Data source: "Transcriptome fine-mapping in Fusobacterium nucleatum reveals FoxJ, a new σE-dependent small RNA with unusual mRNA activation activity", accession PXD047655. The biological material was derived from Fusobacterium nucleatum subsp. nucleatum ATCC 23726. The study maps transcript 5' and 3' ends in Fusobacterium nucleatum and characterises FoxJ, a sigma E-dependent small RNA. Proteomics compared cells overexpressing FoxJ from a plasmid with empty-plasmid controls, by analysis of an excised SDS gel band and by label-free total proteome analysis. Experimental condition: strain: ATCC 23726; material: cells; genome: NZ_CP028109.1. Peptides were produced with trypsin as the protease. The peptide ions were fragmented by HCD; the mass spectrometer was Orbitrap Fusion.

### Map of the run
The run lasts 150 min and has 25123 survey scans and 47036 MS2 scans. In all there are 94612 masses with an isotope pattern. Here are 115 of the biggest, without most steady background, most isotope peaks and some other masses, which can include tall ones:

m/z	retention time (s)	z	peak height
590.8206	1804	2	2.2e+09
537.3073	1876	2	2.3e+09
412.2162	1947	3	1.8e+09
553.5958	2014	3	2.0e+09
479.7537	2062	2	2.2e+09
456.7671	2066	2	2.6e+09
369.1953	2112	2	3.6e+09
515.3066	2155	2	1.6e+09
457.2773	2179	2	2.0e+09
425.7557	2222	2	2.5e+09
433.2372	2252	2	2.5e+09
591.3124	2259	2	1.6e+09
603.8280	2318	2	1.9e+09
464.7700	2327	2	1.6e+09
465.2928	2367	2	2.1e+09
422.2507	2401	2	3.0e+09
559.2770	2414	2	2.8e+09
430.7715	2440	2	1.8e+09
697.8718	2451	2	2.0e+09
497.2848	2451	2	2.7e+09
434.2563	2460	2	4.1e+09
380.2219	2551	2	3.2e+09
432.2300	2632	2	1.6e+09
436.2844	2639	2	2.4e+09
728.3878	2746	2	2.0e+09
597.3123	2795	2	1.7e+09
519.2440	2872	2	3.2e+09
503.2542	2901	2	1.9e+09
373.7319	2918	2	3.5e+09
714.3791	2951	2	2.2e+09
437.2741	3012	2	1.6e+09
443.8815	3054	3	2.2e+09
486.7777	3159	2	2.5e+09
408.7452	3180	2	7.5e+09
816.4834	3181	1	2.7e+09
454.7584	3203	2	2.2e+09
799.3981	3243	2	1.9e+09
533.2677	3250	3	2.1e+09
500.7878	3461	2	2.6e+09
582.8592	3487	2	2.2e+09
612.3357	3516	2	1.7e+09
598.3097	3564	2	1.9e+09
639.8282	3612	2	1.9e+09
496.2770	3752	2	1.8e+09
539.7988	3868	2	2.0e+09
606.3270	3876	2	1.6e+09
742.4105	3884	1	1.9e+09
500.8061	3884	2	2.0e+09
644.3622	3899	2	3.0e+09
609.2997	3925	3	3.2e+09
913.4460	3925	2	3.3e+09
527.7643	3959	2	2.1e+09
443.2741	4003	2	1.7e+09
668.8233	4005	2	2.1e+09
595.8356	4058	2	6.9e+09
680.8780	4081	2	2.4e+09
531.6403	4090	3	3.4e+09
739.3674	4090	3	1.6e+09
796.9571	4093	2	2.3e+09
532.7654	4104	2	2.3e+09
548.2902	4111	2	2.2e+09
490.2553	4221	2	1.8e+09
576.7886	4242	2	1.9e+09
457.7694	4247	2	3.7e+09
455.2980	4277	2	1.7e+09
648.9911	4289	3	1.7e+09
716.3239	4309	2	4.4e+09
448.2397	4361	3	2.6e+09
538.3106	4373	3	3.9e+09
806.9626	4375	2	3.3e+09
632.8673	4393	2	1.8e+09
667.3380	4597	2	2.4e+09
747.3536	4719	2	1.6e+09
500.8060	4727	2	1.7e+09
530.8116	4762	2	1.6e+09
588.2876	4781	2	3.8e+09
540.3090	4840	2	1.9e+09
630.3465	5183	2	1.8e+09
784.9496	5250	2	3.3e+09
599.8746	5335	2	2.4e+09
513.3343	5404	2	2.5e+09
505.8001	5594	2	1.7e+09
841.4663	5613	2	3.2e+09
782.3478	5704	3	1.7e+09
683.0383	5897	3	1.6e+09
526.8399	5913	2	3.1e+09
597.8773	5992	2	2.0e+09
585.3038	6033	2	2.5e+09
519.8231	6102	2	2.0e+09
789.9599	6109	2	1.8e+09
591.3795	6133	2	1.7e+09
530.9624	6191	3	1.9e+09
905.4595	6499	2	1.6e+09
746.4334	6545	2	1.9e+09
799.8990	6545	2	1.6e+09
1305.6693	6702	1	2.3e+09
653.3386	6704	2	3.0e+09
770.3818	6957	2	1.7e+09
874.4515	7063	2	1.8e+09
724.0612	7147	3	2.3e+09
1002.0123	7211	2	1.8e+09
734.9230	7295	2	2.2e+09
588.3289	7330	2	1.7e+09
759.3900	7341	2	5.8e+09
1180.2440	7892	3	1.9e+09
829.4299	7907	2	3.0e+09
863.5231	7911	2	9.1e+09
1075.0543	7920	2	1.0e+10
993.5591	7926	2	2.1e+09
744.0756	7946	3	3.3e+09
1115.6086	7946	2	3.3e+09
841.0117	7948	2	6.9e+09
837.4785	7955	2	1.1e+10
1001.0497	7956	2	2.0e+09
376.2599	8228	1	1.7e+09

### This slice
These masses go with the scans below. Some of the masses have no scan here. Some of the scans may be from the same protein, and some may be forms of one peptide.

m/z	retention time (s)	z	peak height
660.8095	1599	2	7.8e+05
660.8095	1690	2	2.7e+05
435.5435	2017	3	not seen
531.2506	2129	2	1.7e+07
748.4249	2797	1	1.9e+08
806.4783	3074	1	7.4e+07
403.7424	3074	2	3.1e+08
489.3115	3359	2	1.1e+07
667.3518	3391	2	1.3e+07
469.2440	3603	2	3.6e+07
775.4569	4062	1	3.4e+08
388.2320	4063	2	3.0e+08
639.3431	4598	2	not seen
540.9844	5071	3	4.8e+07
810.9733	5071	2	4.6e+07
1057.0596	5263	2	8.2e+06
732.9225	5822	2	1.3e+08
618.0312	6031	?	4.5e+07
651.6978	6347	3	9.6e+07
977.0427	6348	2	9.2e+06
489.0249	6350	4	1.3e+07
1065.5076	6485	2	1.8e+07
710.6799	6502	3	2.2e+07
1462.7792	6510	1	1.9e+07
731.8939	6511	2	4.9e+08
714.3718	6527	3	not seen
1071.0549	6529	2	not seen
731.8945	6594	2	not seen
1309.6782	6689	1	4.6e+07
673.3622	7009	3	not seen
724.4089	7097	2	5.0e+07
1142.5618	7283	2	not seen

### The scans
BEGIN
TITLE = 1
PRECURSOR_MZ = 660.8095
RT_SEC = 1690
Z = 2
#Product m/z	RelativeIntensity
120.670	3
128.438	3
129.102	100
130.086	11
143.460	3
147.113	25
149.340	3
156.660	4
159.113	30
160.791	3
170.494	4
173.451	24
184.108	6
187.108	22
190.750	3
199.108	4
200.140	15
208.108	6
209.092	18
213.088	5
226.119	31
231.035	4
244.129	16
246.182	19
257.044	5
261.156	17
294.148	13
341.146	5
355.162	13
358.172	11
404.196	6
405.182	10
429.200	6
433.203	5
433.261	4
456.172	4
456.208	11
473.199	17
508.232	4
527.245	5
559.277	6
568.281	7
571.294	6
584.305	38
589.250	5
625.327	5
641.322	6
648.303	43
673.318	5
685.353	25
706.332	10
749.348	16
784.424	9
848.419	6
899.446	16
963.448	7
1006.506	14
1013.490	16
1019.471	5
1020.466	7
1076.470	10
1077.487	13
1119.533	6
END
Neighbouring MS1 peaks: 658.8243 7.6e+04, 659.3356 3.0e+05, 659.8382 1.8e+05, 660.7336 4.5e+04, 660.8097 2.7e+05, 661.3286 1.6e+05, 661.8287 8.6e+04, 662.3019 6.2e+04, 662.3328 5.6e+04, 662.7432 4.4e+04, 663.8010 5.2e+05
Putative IDs:
- DKNDVTPEQM(ox)K (confidence 99%)
Fragment assignments: y1 at 147.113; y2 at 294.148; y5 at 648.303; y6 at 749.348; y7 at 848.419; y8 at 963.448; y9 at 1077.487; b2 at 244.129; b3 at 358.172; b4 at 473.199; b6 at 673.318; y1-H2O at 129.102; y1-NH3 at 130.086; y3-H2O at 404.196; y3-NH3 at 405.182; y5-CH4SO at 584.305; y6-CH4SO at 685.353; y7-CH4SO at 784.424; y8-CH4SO at 899.446; y9-CH4SO at 1013.490; b2-H2O at 226.119; b3-NH3 at 341.146; b4-NH3 at 456.172; int(PEQ) at 355.162; int(TPEQ) at 456.208

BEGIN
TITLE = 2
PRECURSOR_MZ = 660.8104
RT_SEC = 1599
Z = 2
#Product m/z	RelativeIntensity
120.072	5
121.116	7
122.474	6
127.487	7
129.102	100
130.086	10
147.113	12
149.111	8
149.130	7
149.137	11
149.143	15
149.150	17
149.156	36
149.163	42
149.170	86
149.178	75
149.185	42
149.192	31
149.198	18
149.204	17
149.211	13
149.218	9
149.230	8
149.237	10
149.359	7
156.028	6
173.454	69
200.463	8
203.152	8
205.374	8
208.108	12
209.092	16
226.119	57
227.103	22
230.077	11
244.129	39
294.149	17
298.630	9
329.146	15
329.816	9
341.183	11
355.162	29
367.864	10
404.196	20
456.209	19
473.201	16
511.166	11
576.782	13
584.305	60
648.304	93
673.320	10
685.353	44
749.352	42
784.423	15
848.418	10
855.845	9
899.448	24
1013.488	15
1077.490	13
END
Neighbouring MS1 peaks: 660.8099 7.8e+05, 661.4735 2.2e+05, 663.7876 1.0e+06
The same precursor as scan 1, but 2 min earlier. Shared peaks include that scan's b4, b6, y1, y2, y5, y6, y7 and y9.
Putative IDs:
- DKNDVTPEQM(ox)K (confidence 99%)
Fragment assignments: y1 at 147.113; y2 at 294.149; y5 at 648.304; y6 at 749.352; y7 at 848.418; y9 at 1077.490; b2 at 244.129; b4 at 473.201; b6 at 673.320; y1-H2O at 129.102; y1-NH3 at 130.086; y3-H2O at 404.196; y5-CH4SO at 584.305; y6-CH4SO at 685.353; y7-CH4SO at 784.423; y8-CH4SO at 899.448; y9-CH4SO at 1013.488; b2-H2O at 226.119; b2-NH3 at 227.103; int(NDV) at 329.146; int(PEQ) at 355.162; int(TPEQ) at 456.209

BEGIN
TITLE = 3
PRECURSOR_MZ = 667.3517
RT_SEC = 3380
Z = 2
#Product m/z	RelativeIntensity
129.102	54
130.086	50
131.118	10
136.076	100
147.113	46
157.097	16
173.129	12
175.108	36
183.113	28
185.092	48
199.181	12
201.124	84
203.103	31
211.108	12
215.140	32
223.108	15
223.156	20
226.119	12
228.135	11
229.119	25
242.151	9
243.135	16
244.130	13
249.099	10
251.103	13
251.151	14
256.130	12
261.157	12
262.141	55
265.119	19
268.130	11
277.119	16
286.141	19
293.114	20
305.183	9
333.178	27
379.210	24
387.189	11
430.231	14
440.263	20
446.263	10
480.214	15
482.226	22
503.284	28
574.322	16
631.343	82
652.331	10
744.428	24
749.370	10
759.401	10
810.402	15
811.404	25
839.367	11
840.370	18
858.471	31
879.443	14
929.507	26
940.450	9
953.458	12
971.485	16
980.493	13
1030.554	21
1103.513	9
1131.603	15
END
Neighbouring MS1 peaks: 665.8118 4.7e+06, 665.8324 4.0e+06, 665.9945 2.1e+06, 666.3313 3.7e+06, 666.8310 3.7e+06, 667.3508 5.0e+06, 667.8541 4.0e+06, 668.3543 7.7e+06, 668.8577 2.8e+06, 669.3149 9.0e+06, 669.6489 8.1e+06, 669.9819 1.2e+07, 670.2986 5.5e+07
Putative IDs:
- TTTTANIGAGLADK (confidence 99%)
Fragment assignments: y1 at 147.113; y2 at 262.141; y3 at 333.178; y4 at 446.263; y5 at 503.284; y6 at 574.322; y7 at 631.343; y8 at 744.428; y9 at 858.471; y10 at 929.507; y11 at 1030.554; y12 at 1131.603; b2 at 203.103; y1-H2O at 129.102; y1-NH3 at 130.086; y2-H2O at 244.130; b2-H2O at 185.092; b3-H2O at 286.141; b4-H2O at 387.189; a2 at 175.108; int(NI) at 228.135; int(IGA) at 242.151

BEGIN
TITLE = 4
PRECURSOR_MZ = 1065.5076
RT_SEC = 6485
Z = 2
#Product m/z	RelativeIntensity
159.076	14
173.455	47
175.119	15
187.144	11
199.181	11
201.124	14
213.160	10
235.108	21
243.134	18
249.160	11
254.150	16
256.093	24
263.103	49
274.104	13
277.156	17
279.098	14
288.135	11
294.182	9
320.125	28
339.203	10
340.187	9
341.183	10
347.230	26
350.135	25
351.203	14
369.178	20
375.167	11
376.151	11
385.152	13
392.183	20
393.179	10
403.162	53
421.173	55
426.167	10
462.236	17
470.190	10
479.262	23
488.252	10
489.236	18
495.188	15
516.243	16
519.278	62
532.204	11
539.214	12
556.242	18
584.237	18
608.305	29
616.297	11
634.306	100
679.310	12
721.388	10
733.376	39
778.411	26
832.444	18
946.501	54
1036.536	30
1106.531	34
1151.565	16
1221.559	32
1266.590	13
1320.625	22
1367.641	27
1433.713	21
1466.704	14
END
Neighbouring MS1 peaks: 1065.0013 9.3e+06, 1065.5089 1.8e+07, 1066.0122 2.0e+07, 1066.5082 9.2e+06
Putative IDs:
- ASFDYILVDC(cam)PAGIEQGFK (confidence 90%)
Fragment assignments: y2 at 294.182; y3 at 351.203; y4 at 479.262; y5 at 608.305; y6 at 721.388; y7 at 778.411; y9 at 946.501; y10 at 1106.531; y11 at 1221.559; y12 at 1320.625; y13 at 1433.713; b2 at 159.076; b4 at 421.173; b5 at 584.237; y2-NH3 at 277.156; y4-NH3 at 462.236; b3-H2O at 288.135; b4-H2O at 403.162; b6-H2O at 679.310; a4 at 393.179; a5 at 556.242; int(PAGI) at 339.203; int(SFD) at 350.135; int(DYI) at 392.183; int(FDY) at 426.167

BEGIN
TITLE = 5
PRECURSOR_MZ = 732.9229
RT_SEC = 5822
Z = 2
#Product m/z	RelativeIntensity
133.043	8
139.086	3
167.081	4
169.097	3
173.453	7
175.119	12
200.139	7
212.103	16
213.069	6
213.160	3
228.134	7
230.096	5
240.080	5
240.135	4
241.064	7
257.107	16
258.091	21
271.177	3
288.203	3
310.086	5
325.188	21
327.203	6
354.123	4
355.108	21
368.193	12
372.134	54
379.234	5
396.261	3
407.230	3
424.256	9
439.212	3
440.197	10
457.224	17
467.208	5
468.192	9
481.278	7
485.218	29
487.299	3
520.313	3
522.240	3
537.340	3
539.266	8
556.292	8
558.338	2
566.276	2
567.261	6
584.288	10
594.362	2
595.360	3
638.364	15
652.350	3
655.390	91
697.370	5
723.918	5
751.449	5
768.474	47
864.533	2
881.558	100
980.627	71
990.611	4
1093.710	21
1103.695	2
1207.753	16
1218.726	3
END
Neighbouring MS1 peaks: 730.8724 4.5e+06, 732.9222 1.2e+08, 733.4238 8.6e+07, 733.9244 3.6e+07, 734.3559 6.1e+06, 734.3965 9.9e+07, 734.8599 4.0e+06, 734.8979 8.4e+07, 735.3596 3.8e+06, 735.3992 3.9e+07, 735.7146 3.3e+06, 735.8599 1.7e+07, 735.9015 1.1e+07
Putative IDs:
- C(cam)PNLVLLPAAQIR (confidence 99%)
Fragment assignments: y1 at 175.119; y2 at 288.203; y4 at 487.299; y5 at 558.338; y6 at 655.390; y7 at 768.474; y8 at 881.558; y9 at 980.627; y10 at 1093.710; y11 at 1207.753; b2 at 258.091; b3 at 372.134; b4 at 485.218; b5 at 584.288; b6 at 697.370; y2-NH3 at 271.177; y6-NH3 at 638.364; y7-NH3 at 751.449; y8-NH3 at 864.533; b2-H2O at 240.080; b3-H2O at 354.123; b3-NH3 at 355.108; b4-H2O at 467.208; b4-NH3 at 468.192; b5-H2O at 566.276; b5-NH3 at 567.261; a1 at 133.043; a2 at 230.096; a4 at 457.224; a5 at 556.292; precursor-H2O^2+ at 723.918; int(PA) at 169.097; int(NL-CO) at 200.139; int(PN) at 212.103; int(LV) at 213.160; int(NL) at 228.134; int(PAA) at 240.135; int(PNL) at 325.188; int(NLV) at 327.203; int(PAAQ) at 368.193; int(PNLV) at 424.256; int(PAAQI) at 481.278; int(PNLVL) at 537.340

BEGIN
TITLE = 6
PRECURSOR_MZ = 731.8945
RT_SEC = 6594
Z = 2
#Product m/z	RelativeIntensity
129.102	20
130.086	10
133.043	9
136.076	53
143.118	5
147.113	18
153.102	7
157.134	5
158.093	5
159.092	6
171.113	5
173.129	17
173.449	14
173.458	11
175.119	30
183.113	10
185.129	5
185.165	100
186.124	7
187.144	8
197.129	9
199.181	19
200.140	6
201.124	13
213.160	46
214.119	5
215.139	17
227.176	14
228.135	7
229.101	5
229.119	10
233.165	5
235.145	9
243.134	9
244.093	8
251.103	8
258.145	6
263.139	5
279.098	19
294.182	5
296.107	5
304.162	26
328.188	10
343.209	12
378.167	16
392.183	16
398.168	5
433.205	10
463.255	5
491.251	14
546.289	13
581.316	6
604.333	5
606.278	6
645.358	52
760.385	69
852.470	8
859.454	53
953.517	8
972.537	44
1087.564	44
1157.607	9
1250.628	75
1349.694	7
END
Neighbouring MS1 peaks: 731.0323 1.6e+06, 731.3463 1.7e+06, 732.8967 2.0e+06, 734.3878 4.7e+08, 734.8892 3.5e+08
Putative IDs:
- IVYDLVDVIEER (confidence 99%)
Fragment assignments: y1 at 175.119; y2 at 304.162; y3 at 433.205; y4 at 546.289; y5 at 645.358; y6 at 760.385; y7 at 859.454; y8 at 972.537; y9 at 1087.564; y10 at 1250.628; y11 at 1349.694; b2 at 213.160; b4 at 491.251; b5 at 604.333; y1-NH3 at 158.093; a2 at 185.165; a4 at 463.255; int(DL-CO) at 201.124; int(IE-CO) at 215.139; int(DL) at 229.119; int(VY-CO) at 235.145; int(IE) at 243.134; int(YD-CO) at 251.103; int(VY) at 263.139; int(YD) at 279.098; int(DLV) at 328.188; int(VYD) at 378.167; int(YDL) at 392.183; immonium Y at 136.076

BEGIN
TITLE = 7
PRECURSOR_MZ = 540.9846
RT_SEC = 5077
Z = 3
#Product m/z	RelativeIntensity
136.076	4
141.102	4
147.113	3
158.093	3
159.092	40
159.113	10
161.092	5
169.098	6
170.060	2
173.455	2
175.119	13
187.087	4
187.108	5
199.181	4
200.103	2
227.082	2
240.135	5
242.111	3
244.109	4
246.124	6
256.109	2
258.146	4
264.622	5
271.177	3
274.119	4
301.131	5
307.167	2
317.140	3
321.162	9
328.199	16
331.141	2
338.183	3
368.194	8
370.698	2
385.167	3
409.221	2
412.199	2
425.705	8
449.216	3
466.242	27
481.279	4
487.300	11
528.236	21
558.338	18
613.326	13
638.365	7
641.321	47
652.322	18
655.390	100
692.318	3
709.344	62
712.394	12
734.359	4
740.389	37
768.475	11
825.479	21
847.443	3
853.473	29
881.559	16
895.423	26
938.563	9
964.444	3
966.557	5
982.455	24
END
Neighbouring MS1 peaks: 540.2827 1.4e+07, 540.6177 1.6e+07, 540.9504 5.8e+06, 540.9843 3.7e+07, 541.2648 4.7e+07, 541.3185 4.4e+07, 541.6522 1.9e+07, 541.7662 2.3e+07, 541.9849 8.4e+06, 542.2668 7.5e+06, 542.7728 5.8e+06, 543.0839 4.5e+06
Against scan 5, the neutral mass is about 156.10 Da heavier. Recurring here: scan 5's y1, y4, y5, y6, y7 and y8. Moved by the same mass: that scan's b3 to 528.236 (b4 here), b4 to 641.321 (b5 here), b5 to 740.389 (b6 here), b6 to 853.473 (b7 here).
Putative IDs:
- RC(cam)PNLVLLPAAQIR (confidence 99%)
Fragment assignments: y1 at 175.119; y4 at 487.300; y5 at 558.338; y6 at 655.390; y6^2+ at 328.199; y7 at 768.475; y8 at 881.559; b2 at 317.140; b4 at 528.236; b4^2+ at 264.622; b5 at 641.321; b5^2+ at 321.162; b6 at 740.389; b6^2+ at 370.698; b7 at 853.473; b8 at 966.557; y1-NH3 at 158.093; y2-NH3 at 271.177; y6-NH3 at 638.365; b4-NH3^2+ at 256.109; a5 at 613.326; a6 at 712.394; a7 at 825.479; a8 at 938.563; int(PA-CO) at 141.102; int(PA) at 169.098; int(AQ) at 200.103; int(PAA) at 240.135; int(PAAQ) at 368.194; int(PAAQI) at 481.279

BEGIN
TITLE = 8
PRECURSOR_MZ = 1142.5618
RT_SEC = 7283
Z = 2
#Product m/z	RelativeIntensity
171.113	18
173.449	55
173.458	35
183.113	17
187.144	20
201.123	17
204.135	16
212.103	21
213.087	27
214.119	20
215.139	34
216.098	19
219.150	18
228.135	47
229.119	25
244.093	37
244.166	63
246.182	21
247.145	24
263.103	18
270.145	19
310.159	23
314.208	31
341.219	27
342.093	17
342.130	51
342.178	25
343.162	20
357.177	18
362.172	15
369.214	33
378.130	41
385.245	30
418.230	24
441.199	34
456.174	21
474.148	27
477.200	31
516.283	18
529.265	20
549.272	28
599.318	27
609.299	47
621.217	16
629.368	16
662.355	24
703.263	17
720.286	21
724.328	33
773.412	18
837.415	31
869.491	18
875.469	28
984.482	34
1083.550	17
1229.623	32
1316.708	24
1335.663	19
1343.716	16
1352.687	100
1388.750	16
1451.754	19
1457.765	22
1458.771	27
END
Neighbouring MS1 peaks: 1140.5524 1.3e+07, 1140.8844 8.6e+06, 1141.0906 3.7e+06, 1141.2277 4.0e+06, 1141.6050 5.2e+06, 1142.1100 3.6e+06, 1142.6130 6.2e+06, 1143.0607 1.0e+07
Putative IDs:
- INEDDFVVPTAVFLDNNFSK (confidence 90%)
Fragment assignments: y5 at 609.299; y6 at 724.328; y7 at 837.415; y8 at 984.482; y9 at 1083.550; y12 at 1352.687; y13 at 1451.754; b2 at 228.135; b3 at 357.177; y12-NH3 at 1335.663; int(PTA) at 270.145; int(LDN) at 343.162; int(DFV) at 362.172; int(VPTA) at 369.214; int(DDF) at 378.130; int(NEDD) at 474.148; int(DDFV) at 477.200; int(PTAVF) at 516.283; int(PTAVFL) at 629.368

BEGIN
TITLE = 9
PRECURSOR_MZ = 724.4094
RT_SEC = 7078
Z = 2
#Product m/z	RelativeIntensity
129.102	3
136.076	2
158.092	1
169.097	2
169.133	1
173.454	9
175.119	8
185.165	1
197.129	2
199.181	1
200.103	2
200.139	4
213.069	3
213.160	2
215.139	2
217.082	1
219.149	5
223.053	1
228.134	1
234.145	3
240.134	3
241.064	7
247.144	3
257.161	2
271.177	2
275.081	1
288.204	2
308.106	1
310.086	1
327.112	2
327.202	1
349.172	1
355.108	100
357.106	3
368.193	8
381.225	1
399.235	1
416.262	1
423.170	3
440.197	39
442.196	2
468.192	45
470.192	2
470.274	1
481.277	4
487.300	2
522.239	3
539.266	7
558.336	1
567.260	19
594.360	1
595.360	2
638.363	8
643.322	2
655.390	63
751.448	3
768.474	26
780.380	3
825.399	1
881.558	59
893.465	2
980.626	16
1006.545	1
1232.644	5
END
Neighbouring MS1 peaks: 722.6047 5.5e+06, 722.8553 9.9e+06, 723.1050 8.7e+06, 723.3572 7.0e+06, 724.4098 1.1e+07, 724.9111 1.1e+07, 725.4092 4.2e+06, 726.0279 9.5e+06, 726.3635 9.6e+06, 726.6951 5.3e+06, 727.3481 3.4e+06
Compared with scan 5, this peptide measures about 17.03 Da lighter. Recurring here: scan 5's y1, y2, y4, y5, y6, y7, y8 and y9. Shifted by that mass: scan 5's b2 to 241.064, b3 to 355.108, b4 to 468.192, b5 to 567.260.
Putative IDs:
- C(pyrocam)PNLVLLPAAQIR (confidence 75%)
- another sequence or form (confidence 25%)
Fragment assignments: y1 at 175.119; y2 at 288.204; y3 at 416.262; y4 at 487.300; y5 at 558.336; y6 at 655.390; y7 at 768.474; y8 at 881.558; y9 at 980.626; b2 at 241.064; b3 at 355.108; b4 at 468.192; b5 at 567.260; y1-NH3 at 158.092; y2-NH3 at 271.177; y3-NH3 at 399.235; y4-NH3 at 470.274; y6-NH3 at 638.363; y7-NH3 at 751.448; b2-H2O at 223.053; a2 at 213.069; a3 at 327.112; a4 at 440.197; a5 at 539.266; int(PA) at 169.097; int(LV-CO) at 185.165; int(AQ) at 200.103; int(NL-CO) at 200.139; int(LV) at 213.160; int(NL) at 228.134; int(PAA) at 240.134; int(NLV) at 327.202; int(PAAQ) at 368.193; int(PAAQI) at 481.277

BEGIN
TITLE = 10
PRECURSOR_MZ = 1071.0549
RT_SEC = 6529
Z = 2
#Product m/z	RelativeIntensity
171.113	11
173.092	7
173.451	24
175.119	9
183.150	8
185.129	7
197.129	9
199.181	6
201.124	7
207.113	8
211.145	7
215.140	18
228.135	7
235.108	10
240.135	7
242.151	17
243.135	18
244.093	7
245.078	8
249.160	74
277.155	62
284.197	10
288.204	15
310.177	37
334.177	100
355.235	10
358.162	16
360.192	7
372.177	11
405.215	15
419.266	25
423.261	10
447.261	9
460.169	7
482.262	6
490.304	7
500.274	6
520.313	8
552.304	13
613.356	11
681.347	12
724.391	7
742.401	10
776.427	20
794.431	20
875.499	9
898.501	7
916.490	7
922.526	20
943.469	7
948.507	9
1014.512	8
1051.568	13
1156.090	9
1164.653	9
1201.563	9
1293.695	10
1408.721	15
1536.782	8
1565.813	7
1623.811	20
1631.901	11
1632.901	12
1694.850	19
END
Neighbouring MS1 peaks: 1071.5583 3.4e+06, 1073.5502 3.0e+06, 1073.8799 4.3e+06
Putative IDs:
- YLGIASQDELEKLEELYK (confidence 99%)
Fragment assignments: y2 at 310.177; y3 at 423.261; y4 at 552.304; y5 at 681.347; y6 at 794.431; y7 at 922.526; y8 at 1051.568; y9 at 1164.653; y10 at 1293.695; y11 at 1408.721; y12 at 1536.782; y13 at 1623.811; y14 at 1694.850; b2 at 277.155; b3 at 334.177; b4 at 447.261; y6-H2O at 776.427; a2 at 249.160; a4 at 419.266; int(LG) at 171.113; int(IA) at 185.129; int(EL-CO) at 215.140; int(GIA) at 242.151; int(EL) at 243.135; int(QD) at 244.093; int(DE) at 245.078; int(LGI) at 284.197; int(LGIA) at 355.235; int(DEL) at 358.162; int(ELE) at 372.177; int(SQDE) at 460.169; int(ELEK) at 500.274

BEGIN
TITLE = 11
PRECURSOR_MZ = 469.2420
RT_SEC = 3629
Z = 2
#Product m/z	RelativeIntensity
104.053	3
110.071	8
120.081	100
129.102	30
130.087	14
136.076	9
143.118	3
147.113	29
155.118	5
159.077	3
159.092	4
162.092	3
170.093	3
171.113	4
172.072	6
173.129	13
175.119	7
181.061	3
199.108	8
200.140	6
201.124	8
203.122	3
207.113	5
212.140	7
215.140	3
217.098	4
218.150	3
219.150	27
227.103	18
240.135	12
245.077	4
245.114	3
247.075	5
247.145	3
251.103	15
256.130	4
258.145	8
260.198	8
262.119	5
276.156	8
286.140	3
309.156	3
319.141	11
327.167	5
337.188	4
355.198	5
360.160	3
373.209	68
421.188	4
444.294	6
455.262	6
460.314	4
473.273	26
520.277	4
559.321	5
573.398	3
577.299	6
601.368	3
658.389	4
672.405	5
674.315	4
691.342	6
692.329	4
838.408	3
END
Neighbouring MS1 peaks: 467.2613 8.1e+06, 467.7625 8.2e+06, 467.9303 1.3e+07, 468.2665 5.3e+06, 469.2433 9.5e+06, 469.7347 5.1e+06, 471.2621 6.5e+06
Putative IDs:
- VFNGFPEK (confidence 99%)
Fragment assignments: y1 at 147.113; y2 at 276.156; y3 at 373.209; y4 at 520.277; y5 at 577.299; y6 at 691.342; y7 at 838.408; b2 at 247.145; y1-H2O at 129.102; y1-NH3 at 130.087; y2-H2O at 258.145; y3-H2O at 355.198; y6-NH3 at 674.315; a2 at 219.150; int(NG) at 172.072; int(PE-CO) at 199.108; int(PE) at 227.103; int(FN) at 262.119; int(FNG) at 319.141; immonium F at 120.081

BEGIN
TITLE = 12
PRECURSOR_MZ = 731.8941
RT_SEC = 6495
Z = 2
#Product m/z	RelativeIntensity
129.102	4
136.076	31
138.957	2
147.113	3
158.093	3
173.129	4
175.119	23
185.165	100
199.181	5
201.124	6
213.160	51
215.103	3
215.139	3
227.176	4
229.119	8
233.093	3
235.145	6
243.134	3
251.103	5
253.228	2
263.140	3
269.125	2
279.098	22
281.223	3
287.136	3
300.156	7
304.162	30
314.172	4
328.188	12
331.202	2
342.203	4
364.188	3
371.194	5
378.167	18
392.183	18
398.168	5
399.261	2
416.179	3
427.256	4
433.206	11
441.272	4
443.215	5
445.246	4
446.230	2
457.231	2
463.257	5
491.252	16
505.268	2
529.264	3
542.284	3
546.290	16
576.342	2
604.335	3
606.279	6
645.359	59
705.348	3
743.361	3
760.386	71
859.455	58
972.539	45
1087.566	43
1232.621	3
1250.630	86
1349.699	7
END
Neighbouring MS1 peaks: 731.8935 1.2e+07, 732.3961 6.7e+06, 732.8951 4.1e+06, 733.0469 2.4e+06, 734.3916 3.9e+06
Same precursor as scan 6, but 2 min earlier. Shared peaks include scan 6's y4, y5, y6, y7, y8, y9, y10 and y11.
Putative IDs:
- IVYDLVDVIEER (confidence 99%)
Fragment assignments: y1 at 175.119; y2 at 304.162; y3 at 433.206; y4 at 546.290; y5 at 645.359; y6 at 760.386; y7 at 859.455; y8 at 972.539; y9 at 1087.566; y10 at 1250.630; y11 at 1349.699; b2 at 213.160; b4 at 491.252; b5 at 604.335; y1-NH3 at 158.093; y2-NH3 at 287.136; y3-NH3 at 416.179; y4-NH3 at 529.264; y6-NH3 at 743.361; y10-H2O at 1232.621; a2 at 185.165; a4 at 463.257; a5 at 576.342; int(DL-CO) at 201.124; int(VD) at 215.103; int(IE-CO) at 215.139; int(DL) at 229.119; int(VY-CO) at 235.145; int(IE) at 243.134; int(YD-CO) at 251.103; int(VY) at 263.140; int(YD) at 279.098; int(VDV) at 314.172; int(DLV) at 328.188; int(VIE) at 342.203; int(VYD) at 378.167; int(YDL) at 392.183; int(LVDV) at 427.256; int(DLVD) at 443.215; int(DVIE) at 457.231; immonium Y at 136.076

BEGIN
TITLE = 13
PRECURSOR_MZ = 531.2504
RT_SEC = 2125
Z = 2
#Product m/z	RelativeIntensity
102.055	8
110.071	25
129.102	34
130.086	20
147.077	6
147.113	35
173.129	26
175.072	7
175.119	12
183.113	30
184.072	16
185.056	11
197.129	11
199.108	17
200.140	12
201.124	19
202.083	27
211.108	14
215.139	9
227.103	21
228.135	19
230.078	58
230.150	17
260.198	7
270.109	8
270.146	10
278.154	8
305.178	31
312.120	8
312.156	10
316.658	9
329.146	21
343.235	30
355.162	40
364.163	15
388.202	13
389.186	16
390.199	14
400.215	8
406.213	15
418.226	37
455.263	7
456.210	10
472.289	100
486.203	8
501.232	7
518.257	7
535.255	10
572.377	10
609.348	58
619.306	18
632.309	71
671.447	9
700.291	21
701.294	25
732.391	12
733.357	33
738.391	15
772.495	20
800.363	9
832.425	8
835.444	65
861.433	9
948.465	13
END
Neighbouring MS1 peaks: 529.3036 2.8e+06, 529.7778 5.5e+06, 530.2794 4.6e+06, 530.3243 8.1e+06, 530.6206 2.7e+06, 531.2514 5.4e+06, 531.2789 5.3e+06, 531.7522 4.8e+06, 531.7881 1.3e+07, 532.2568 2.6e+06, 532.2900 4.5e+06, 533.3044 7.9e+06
Putative IDs:
- NDVTPEQMK (confidence 99%)
Fragment assignments: y1 at 147.113; y2 at 278.154; y3 at 406.213; y4 at 535.255; y5 at 632.309; y5^2+ at 316.658; y6 at 733.357; y7 at 832.425; b2 at 230.078; b3 at 329.146; y1-H2O at 129.102; y1-NH3 at 130.086; y3-H2O at 388.202; y3-NH3 at 389.186; b3-NH3 at 312.120; a2 at 202.083; int(PEQ) at 355.162; int(TPEQ) at 456.210; int(PEQM) at 486.203; immonium E at 102.055
Apparently also in the isolation window: LSELTQNEK, 2+, precursor 531.28. Ions: b2 at 201.124; y3 at 390.199; y4 at 518.257; y5 at 619.306; y6 at 732.391; y7 at 861.433; y8 at 948.465

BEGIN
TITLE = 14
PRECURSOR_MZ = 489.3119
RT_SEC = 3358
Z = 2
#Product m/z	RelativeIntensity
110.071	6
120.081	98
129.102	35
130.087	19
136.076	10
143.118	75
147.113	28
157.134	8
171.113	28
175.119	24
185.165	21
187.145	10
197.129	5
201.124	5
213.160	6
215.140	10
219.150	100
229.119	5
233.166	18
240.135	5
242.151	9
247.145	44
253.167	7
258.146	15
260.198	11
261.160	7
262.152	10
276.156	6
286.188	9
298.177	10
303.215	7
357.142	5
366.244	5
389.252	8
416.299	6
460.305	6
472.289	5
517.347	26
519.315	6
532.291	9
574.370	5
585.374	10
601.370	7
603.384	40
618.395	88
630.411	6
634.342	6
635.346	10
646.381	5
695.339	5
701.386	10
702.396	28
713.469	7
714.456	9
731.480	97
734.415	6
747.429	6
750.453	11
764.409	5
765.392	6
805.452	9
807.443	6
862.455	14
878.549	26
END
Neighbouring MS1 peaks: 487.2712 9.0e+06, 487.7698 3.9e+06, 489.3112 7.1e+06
Putative IDs:
- VFLTTLRK (confidence 99%)
Fragment assignments: y1 at 147.113; y2 at 303.215; y3 at 416.299; y4 at 517.347; y5 at 618.395; y6 at 731.480; y6^2+ at 366.244; y7 at 878.549; b2 at 247.145; y1-H2O at 129.102; y1-NH3 at 130.087; y2-NH3 at 286.188; y5-NH3 at 601.370; y6-H2O at 713.469; y6-NH3 at 714.456; a2 at 219.150; int(LT-CO) at 187.145; int(LT-H2O) at 197.129; int(LT) at 215.140; int(FL-CO) at 233.166; int(FL) at 261.160; int(TTLR) at 472.289; immonium F at 120.081

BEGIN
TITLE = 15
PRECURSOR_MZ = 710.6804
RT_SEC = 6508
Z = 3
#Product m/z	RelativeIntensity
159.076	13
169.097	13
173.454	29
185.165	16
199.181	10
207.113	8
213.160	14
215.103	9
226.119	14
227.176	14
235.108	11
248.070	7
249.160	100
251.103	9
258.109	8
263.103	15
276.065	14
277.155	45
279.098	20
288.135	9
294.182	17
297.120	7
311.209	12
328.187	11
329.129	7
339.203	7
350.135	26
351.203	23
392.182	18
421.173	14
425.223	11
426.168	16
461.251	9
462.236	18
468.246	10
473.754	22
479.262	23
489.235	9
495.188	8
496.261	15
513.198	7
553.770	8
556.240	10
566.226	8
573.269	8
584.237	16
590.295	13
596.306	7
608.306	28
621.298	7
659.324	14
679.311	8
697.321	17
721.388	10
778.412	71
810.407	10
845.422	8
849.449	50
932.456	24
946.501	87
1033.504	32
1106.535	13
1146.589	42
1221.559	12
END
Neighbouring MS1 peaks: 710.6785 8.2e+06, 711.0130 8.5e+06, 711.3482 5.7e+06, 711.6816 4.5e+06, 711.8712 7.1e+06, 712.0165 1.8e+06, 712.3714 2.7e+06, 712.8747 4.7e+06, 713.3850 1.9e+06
The same neutral mass as scan 4, in a different charge state and at about the same time. Shared peaks include that scan's y3, y4, y5, y6, y7, y9, y10 and y11.
Putative IDs:
- ASFDYILVDC(cam)PAGIEQGFK (confidence 99%)
Fragment assignments: y2 at 294.182; y3 at 351.203; y4 at 479.262; y5 at 608.306; y6 at 721.388; y7 at 778.412; y8 at 849.449; y9 at 946.501; y9^2+ at 473.754; y10 at 1106.535; y10^2+ at 553.770; y11 at 1221.559; b2 at 159.076; b4 at 421.173; b5 at 584.237; b6 at 697.321; b7 at 810.407; y2-NH3 at 277.155; y4-H2O at 461.251; y4-NH3 at 462.236; y5-H2O at 590.295; b3-H2O at 288.135; b5-H2O at 566.226; b6-H2O at 679.311; a5 at 556.240; int(PA) at 169.097; int(LV-CO) at 185.165; int(IL-CO) at 199.181; int(SF-CO) at 207.113; int(LV) at 213.160; int(VD) at 215.103; int(PAG) at 226.119; int(IL) at 227.176; int(SF) at 235.108; int(DC(cam)-CO) at 248.070; int(DY-CO) at 251.103; int(EQ) at 258.109; int(FD) at 263.103; int(DC(cam)) at 276.065; int(DY) at 279.098; int(LVD) at 328.187; int(C(cam)PA) at 329.129; int(PAGI) at 339.203; int(SFD) at 350.135; int(DYI) at 392.182; int(FDY) at 426.168; int(PAGIE) at 468.246; int(SFDY) at 513.198; int(PAGIEQ) at 596.306

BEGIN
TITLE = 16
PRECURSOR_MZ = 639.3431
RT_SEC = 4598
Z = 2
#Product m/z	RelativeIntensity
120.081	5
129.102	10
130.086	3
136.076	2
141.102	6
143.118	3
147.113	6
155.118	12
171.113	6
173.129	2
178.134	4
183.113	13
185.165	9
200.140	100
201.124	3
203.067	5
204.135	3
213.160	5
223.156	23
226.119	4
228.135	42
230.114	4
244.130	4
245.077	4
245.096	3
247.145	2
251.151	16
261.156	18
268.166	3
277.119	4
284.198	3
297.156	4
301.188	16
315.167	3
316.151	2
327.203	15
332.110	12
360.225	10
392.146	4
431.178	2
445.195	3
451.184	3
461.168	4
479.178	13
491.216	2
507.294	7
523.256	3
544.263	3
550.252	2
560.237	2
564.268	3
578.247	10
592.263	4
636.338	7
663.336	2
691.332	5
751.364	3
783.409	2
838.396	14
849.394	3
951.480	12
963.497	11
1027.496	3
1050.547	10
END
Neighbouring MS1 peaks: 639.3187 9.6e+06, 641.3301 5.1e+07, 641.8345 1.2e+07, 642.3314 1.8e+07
Putative IDs:
- NIVISDEFVNK (confidence 99%)
Fragment assignments: y1 at 147.113; y2 at 261.156; y3 at 360.225; y4 at 507.294; y5 at 636.338; y6 at 751.364; y7 at 838.396; y8 at 951.480; y9 at 1050.547; b2 at 228.135; b3 at 327.203; y1-H2O at 129.102; y1-NH3 at 130.086; y2-NH3 at 244.130; a2 at 200.140; int(IS-CO) at 173.129; int(IS-H2O) at 183.113; int(IV-CO) at 185.165; int(IS) at 201.124; int(SD) at 203.067; int(IV) at 213.160; int(DE) at 245.077; int(FV) at 247.145; int(EF) at 277.119; int(ISD) at 316.151; int(SDE) at 332.110; int(DEF) at 392.146; int(ISDE) at 445.195; int(SDEF) at 479.178; int(DEFV) at 491.216; immonium F at 120.081

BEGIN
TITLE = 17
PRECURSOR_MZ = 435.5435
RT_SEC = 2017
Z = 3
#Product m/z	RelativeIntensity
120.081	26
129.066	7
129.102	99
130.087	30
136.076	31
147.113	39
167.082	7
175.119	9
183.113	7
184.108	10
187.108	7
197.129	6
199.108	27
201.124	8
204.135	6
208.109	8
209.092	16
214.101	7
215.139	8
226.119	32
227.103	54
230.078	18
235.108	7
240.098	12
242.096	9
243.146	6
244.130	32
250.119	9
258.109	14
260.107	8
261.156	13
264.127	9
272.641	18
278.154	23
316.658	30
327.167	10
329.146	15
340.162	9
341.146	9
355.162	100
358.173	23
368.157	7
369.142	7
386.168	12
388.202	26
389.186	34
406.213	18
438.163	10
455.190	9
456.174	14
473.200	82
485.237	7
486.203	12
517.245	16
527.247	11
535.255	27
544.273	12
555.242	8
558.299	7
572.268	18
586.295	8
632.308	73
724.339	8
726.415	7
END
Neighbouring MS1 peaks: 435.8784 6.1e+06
Against scan 1, this peptide measures about 16.00 Da lighter. Shared peaks include that scan's b2, b3, b4 and y1. Shifted by that mass: that scan's y2 to 278.154, y5 to 632.308.
Putative IDs:
- DKNDVTPEQMK (confidence 99%)
Fragment assignments: y1 at 147.113; y2 at 278.154; y3 at 406.213; y4 at 535.255; y5 at 632.308; y5^2+ at 316.658; b2 at 244.130; b3 at 358.173; b4 at 473.200; b5 at 572.268; y1-H2O at 129.102; y1-NH3 at 130.087; y3-H2O at 388.202; y3-NH3 at 389.186; y4-H2O at 517.245; y10-H2O^2+ at 586.295; b2-H2O at 226.119; b2-NH3 at 227.103; b3-H2O at 340.162; b3-NH3 at 341.146; b4-H2O at 455.190; b4-NH3 at 456.174; b5-NH3 at 555.242; a5 at 544.273; int(VT-H2O) at 183.113; int(TP) at 199.108; int(VT) at 201.124; int(ND) at 230.078; int(EQ-H2O) at 240.098; int(KN) at 243.146; int(EQ) at 258.109; int(QM) at 260.107; int(NDV) at 329.146; int(PEQ) at 355.162; int(PEQM) at 486.203

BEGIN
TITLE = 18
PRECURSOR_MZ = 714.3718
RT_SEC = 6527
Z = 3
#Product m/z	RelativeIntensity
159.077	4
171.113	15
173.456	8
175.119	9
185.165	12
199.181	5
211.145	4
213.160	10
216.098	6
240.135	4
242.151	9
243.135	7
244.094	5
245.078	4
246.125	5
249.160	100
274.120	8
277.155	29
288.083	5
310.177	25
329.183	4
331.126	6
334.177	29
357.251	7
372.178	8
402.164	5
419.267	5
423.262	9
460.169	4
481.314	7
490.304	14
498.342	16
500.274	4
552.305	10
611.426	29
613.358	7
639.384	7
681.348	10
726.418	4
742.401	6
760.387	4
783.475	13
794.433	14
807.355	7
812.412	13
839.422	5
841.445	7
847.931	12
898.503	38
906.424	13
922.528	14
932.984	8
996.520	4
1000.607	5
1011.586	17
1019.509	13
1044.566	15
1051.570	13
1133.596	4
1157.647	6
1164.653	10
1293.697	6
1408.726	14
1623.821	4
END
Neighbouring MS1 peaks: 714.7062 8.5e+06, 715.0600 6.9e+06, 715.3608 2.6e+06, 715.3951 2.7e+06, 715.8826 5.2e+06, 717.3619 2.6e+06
Same neutral mass as scan 10, at another charge and at about the same time. Recurring here: that scan's y5, y6, y7, y8, y9, y10, y11 and y13.
Putative IDs:
- YLGIASQDELEKLEELYK (confidence 99%)
Fragment assignments: y2 at 310.177; y3 at 423.262; y4 at 552.305; y5 at 681.348; y6 at 794.433; y7 at 922.528; y8 at 1051.570; y9 at 1164.653; y10 at 1293.697; y11 at 1408.726; y13 at 1623.821; y13^2+ at 812.412; y14^2+ at 847.931; y16^2+ at 932.984; b2 at 277.155; b3 at 334.177; y12-NH3^2+ at 760.387; y14-NH3^2+ at 839.422; a2 at 249.160; int(AS) at 159.077; int(LG) at 171.113; int(SQ) at 216.098; int(GIA) at 242.151; int(EL) at 243.135; int(QD) at 244.094; int(DE) at 245.078; int(GIAS) at 329.183; int(SQD) at 331.126; int(ELE) at 372.178; int(ASQD) at 402.164; int(SQDE) at 460.169; int(ELEK) at 500.274

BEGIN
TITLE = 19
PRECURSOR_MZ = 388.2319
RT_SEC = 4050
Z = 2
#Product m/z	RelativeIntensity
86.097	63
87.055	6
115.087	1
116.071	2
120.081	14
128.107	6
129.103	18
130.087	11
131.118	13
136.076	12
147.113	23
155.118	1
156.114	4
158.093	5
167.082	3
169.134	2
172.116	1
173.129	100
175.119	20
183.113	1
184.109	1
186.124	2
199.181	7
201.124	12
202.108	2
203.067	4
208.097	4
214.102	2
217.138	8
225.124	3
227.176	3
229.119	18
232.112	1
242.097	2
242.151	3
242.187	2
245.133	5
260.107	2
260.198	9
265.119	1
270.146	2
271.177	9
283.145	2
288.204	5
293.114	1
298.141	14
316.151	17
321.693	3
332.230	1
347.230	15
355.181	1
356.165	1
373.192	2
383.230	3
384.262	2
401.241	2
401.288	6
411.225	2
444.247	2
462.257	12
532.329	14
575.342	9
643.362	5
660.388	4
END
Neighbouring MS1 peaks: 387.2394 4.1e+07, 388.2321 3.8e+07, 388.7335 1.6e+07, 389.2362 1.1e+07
Putative IDs:
- SLIDSLK (confidence 98%)
Fragment assignments: y1 at 147.113; y2 at 260.198; y3 at 347.230; y4 at 462.257; y5 at 575.342; b2 at 201.124; y1-H2O at 129.103; y1-NH3 at 130.087; y2-H2O at 242.187; y4-H2O at 444.247; b2-H2O at 183.113; b4-H2O at 411.225; a2 at 173.129; int(LI-CO) at 199.181; int(DS) at 203.067; int(LI) at 227.176; int(ID) at 229.119; int(IDS-H2O) at 298.141; int(IDS) at 316.151; immonium L/I at 86.097

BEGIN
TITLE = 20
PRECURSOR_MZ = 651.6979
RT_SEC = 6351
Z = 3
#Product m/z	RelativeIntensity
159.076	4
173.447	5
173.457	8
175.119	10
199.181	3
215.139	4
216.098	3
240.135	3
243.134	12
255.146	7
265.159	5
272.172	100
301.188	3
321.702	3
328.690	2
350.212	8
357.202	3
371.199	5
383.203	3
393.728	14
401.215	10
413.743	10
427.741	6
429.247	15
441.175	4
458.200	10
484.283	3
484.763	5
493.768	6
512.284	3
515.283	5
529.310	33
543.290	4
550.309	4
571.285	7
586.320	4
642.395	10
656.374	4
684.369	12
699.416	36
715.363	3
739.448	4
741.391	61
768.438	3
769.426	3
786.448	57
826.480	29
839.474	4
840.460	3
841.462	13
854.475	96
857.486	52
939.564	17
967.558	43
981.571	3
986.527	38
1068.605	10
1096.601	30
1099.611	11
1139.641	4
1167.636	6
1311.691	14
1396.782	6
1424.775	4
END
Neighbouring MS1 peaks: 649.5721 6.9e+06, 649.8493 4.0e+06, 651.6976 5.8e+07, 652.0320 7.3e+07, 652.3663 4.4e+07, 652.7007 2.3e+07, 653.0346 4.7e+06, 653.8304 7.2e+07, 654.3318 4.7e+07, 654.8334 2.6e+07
Putative IDs:
- DADRIIGLLEASGIKEPR (confidence 99%)
Fragment assignments: y1 at 175.119; y2 at 272.172; y3 at 401.215; y4 at 529.310; y4^2+ at 265.159; y5 at 642.395; y5^2+ at 321.702; y6 at 699.416; y6^2+ at 350.212; y7 at 786.448; y7^2+ at 393.728; y8 at 857.486; y8^2+ at 429.247; y9 at 986.527; y9^2+ at 493.768; y10 at 1099.611; y10^2+ at 550.309; b4 at 458.200; b5 at 571.285; b6 at 684.369; b7 at 741.391; b7^2+ at 371.199; b8 at 854.475; b8^2+ at 427.741; b9 at 967.558; b9^2+ at 484.283; b10 at 1096.601; b11 at 1167.636; b13 at 1311.691; b14 at 1424.775; b16^2+ at 841.462; y2-NH3 at 255.146; y3-H2O at 383.203; y4-NH3 at 512.284; y7-H2O at 768.438; y7-NH3 at 769.426; y8-H2O at 839.474; y8-NH3 at 840.460; y9-H2O^2+ at 484.763; y14-H2O^2+ at 739.448; b4-NH3 at 441.175; a2 at 159.076; a5 at 543.290; a6 at 656.374; a8 at 826.480; a9 at 939.564; a10 at 1068.605; a11 at 1139.641; a14 at 1396.782; int(LE-CO) at 215.139; int(ASG) at 216.098; int(LE) at 243.134

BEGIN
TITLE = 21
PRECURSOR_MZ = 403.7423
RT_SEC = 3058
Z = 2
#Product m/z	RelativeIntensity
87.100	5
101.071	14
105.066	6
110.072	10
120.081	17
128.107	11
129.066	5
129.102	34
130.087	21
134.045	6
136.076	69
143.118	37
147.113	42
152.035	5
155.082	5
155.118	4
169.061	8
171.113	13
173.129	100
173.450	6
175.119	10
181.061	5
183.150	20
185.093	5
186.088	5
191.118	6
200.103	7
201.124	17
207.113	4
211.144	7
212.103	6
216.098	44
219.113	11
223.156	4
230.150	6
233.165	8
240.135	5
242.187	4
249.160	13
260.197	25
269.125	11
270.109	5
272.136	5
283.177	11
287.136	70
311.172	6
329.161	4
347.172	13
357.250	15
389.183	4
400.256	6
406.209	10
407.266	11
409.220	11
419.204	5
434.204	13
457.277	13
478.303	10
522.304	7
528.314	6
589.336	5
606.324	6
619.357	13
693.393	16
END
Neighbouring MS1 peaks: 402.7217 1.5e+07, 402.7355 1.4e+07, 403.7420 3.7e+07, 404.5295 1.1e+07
Putative IDs:
- ISQAFIK (confidence 99%)
Fragment assignments: y1 at 147.113; y2 at 260.197; y3 at 407.266; y4 at 478.303; y6 at 693.393; b2 at 201.124; y1-H2O at 129.102; y1-NH3 at 130.087; y2-H2O at 242.187; y5-NH3 at 589.336; b3-H2O at 311.172; a2 at 173.129; int(SQA-H2O) at 269.125; int(SQA) at 287.136; int(QAF) at 347.172; int(SQAF) at 434.204; immonium Q at 101.071; immonium F at 120.081

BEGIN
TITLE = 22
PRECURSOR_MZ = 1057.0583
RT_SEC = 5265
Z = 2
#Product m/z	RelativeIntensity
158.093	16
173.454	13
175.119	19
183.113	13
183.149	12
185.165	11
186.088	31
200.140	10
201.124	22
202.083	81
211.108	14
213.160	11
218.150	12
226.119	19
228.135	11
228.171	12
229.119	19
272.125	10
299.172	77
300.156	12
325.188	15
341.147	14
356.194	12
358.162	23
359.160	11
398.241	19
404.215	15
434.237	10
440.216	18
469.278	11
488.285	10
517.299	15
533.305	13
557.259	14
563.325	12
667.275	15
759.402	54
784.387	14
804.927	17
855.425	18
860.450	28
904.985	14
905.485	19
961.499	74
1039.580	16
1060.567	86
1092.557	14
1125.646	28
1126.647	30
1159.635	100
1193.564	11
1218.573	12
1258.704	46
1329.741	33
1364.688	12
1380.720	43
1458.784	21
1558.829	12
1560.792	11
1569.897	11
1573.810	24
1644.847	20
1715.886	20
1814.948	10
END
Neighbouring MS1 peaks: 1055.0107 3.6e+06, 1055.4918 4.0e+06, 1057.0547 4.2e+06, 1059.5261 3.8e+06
Putative IDs:
- NAIVAADEAVVVTTPEVSATR (confidence 99%)
Fragment assignments: y1 at 175.119; y4 at 434.237; y5 at 533.305; y7 at 759.402; y8 at 860.450; y9 at 961.499; y10 at 1060.567; y11 at 1159.635; y12 at 1258.704; y13 at 1329.741; y14 at 1458.784; y15 at 1573.810; y16 at 1644.847; y17 at 1715.886; y18 at 1814.948; b2 at 186.088; b3 at 299.172; b4 at 398.241; b5 at 469.278; b8 at 784.387; b9 at 855.425; a2 at 158.093; int(VT-H2O) at 183.113; int(IV-CO) at 185.165; int(VT) at 201.124; int(EV-H2O) at 211.108; int(IV) at 213.160; int(EV) at 229.119; int(EAV) at 300.156

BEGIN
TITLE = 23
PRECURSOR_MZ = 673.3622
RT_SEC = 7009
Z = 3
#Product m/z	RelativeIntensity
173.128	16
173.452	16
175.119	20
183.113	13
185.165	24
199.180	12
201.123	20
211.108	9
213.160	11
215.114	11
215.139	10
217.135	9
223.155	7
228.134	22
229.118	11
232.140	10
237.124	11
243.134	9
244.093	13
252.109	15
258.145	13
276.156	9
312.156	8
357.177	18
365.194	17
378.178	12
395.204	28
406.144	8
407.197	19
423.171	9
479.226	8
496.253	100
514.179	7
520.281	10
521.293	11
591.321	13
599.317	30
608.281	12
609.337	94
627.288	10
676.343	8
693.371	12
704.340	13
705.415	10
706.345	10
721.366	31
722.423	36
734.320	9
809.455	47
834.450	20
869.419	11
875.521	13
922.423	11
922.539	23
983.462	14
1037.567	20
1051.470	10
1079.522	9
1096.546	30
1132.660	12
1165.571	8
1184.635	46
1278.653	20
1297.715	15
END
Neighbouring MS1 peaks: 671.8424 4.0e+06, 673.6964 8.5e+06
Putative IDs:
- INEINHIFDLSLITYGR (confidence 99%)
Fragment assignments: y1 at 175.119; y2 at 232.140; y3 at 395.204; y4 at 496.253; y5 at 609.337; y6 at 722.423; y7 at 809.455; y8 at 922.539; y9 at 1037.567; y10 at 1184.635; y11 at 1297.715; b2 at 228.134; b3 at 357.177; b6 at 721.366; b7 at 834.450; b9 at 1096.546; y2-NH3 at 215.114; y3-NH3 at 378.178; y4-NH3 at 479.226; y5-H2O at 591.321; b2-NH3 at 211.108; b6-NH3 at 704.340; b9-NH3 at 1079.522; b11-H2O at 1278.653; a6 at 693.371; int(LS-CO) at 173.128; int(LS-H2O) at 183.113; int(LS) at 201.123; int(IT) at 215.139; int(DL) at 229.118; int(EI) at 243.134; int(NE) at 244.093; int(NH) at 252.109; int(INH) at 365.194
Apparently also in the isolation window: QYMLESIVETDDALMEK, 3+, precursor 672.32. Ions: y2 at 276.156; y3 at 407.197; b3 at 423.171; y4 at 520.281; y6 at 706.345; y8 at 922.423; y9 at 1051.470

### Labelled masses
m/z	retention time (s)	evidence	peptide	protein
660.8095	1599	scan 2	DKNDVTPEQM(ox)K	minD
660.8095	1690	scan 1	DKNDVTPEQM(ox)K	minD
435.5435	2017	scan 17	DKNDVTPEQMK	minD
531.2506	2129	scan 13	NDVTPEQMK	minD
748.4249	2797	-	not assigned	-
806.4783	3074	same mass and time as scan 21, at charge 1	ISQAFIK	minD
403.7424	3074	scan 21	ISQAFIK	minD
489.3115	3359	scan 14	VFLTTLRK	Thioredoxin family protein (D5RCJ5)
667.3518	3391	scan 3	TTTTANIGAGLADK	minD
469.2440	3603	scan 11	VFNGFPEK	Thioredoxin family protein (D5RCJ5)
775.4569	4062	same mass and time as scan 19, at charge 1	SLIDSLK	minD
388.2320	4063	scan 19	SLIDSLK	minD
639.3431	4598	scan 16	NIVISDEFVNK	Thioredoxin family protein (D5RCJ5)
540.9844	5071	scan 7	RC(cam)PNLVLLPAAQIR	minD
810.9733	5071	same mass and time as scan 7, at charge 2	RC(cam)PNLVLLPAAQIR	minD
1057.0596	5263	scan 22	NAIVAADEAVVVTTPEVSATR	minD
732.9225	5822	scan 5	C(cam)PNLVLLPAAQIR	minD
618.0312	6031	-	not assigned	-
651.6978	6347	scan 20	DADRIIGLLEASGIKEPR	minD
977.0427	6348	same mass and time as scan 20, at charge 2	DADRIIGLLEASGIKEPR	minD
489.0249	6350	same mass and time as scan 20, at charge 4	DADRIIGLLEASGIKEPR	minD
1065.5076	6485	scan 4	ASFDYILVDC(cam)PAGIEQGFK	minD
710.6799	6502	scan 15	ASFDYILVDC(cam)PAGIEQGFK	minD
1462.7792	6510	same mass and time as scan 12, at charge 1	IVYDLVDVIEER	minD
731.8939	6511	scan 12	IVYDLVDVIEER	minD
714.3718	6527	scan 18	YLGIASQDELEKLEELYK	Thioredoxin family protein (D5RCJ5)
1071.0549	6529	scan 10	YLGIASQDELEKLEELYK	Thioredoxin family protein (D5RCJ5)
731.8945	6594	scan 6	IVYDLVDVIEER	minD
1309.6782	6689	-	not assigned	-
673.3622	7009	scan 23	INEINHIFDLSLITYGR	Thioredoxin family protein (D5RCJ5)
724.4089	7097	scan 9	C(pyrocam)PNLVLLPAAQIR (uncertain)	minD, if the peptide is right
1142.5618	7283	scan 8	INEDDFVVPTAVFLDNNFSK	Thioredoxin family protein (D5RCJ5)

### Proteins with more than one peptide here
- Scans 1, 2, 3, 4, 5, 6, 7, 12, 13, 15, 17, 19, 20, 21 and 22: 11 peptides of Septum site-determining protein MinD (minD, D5RC51). These scans cover residues 18-31, 57-68, 71-77 and 80-169 of its 264 residues. Scan 9 may belong here too.
- Scans 8, 10, 11, 14, 16, 18 and 23: 6 peptides of Thioredoxin family protein (HMPREF0397_0930, D5RCJ5). These scans cover residues 17-45, 68-92, 103-122 and 125-132 of its 165 residues.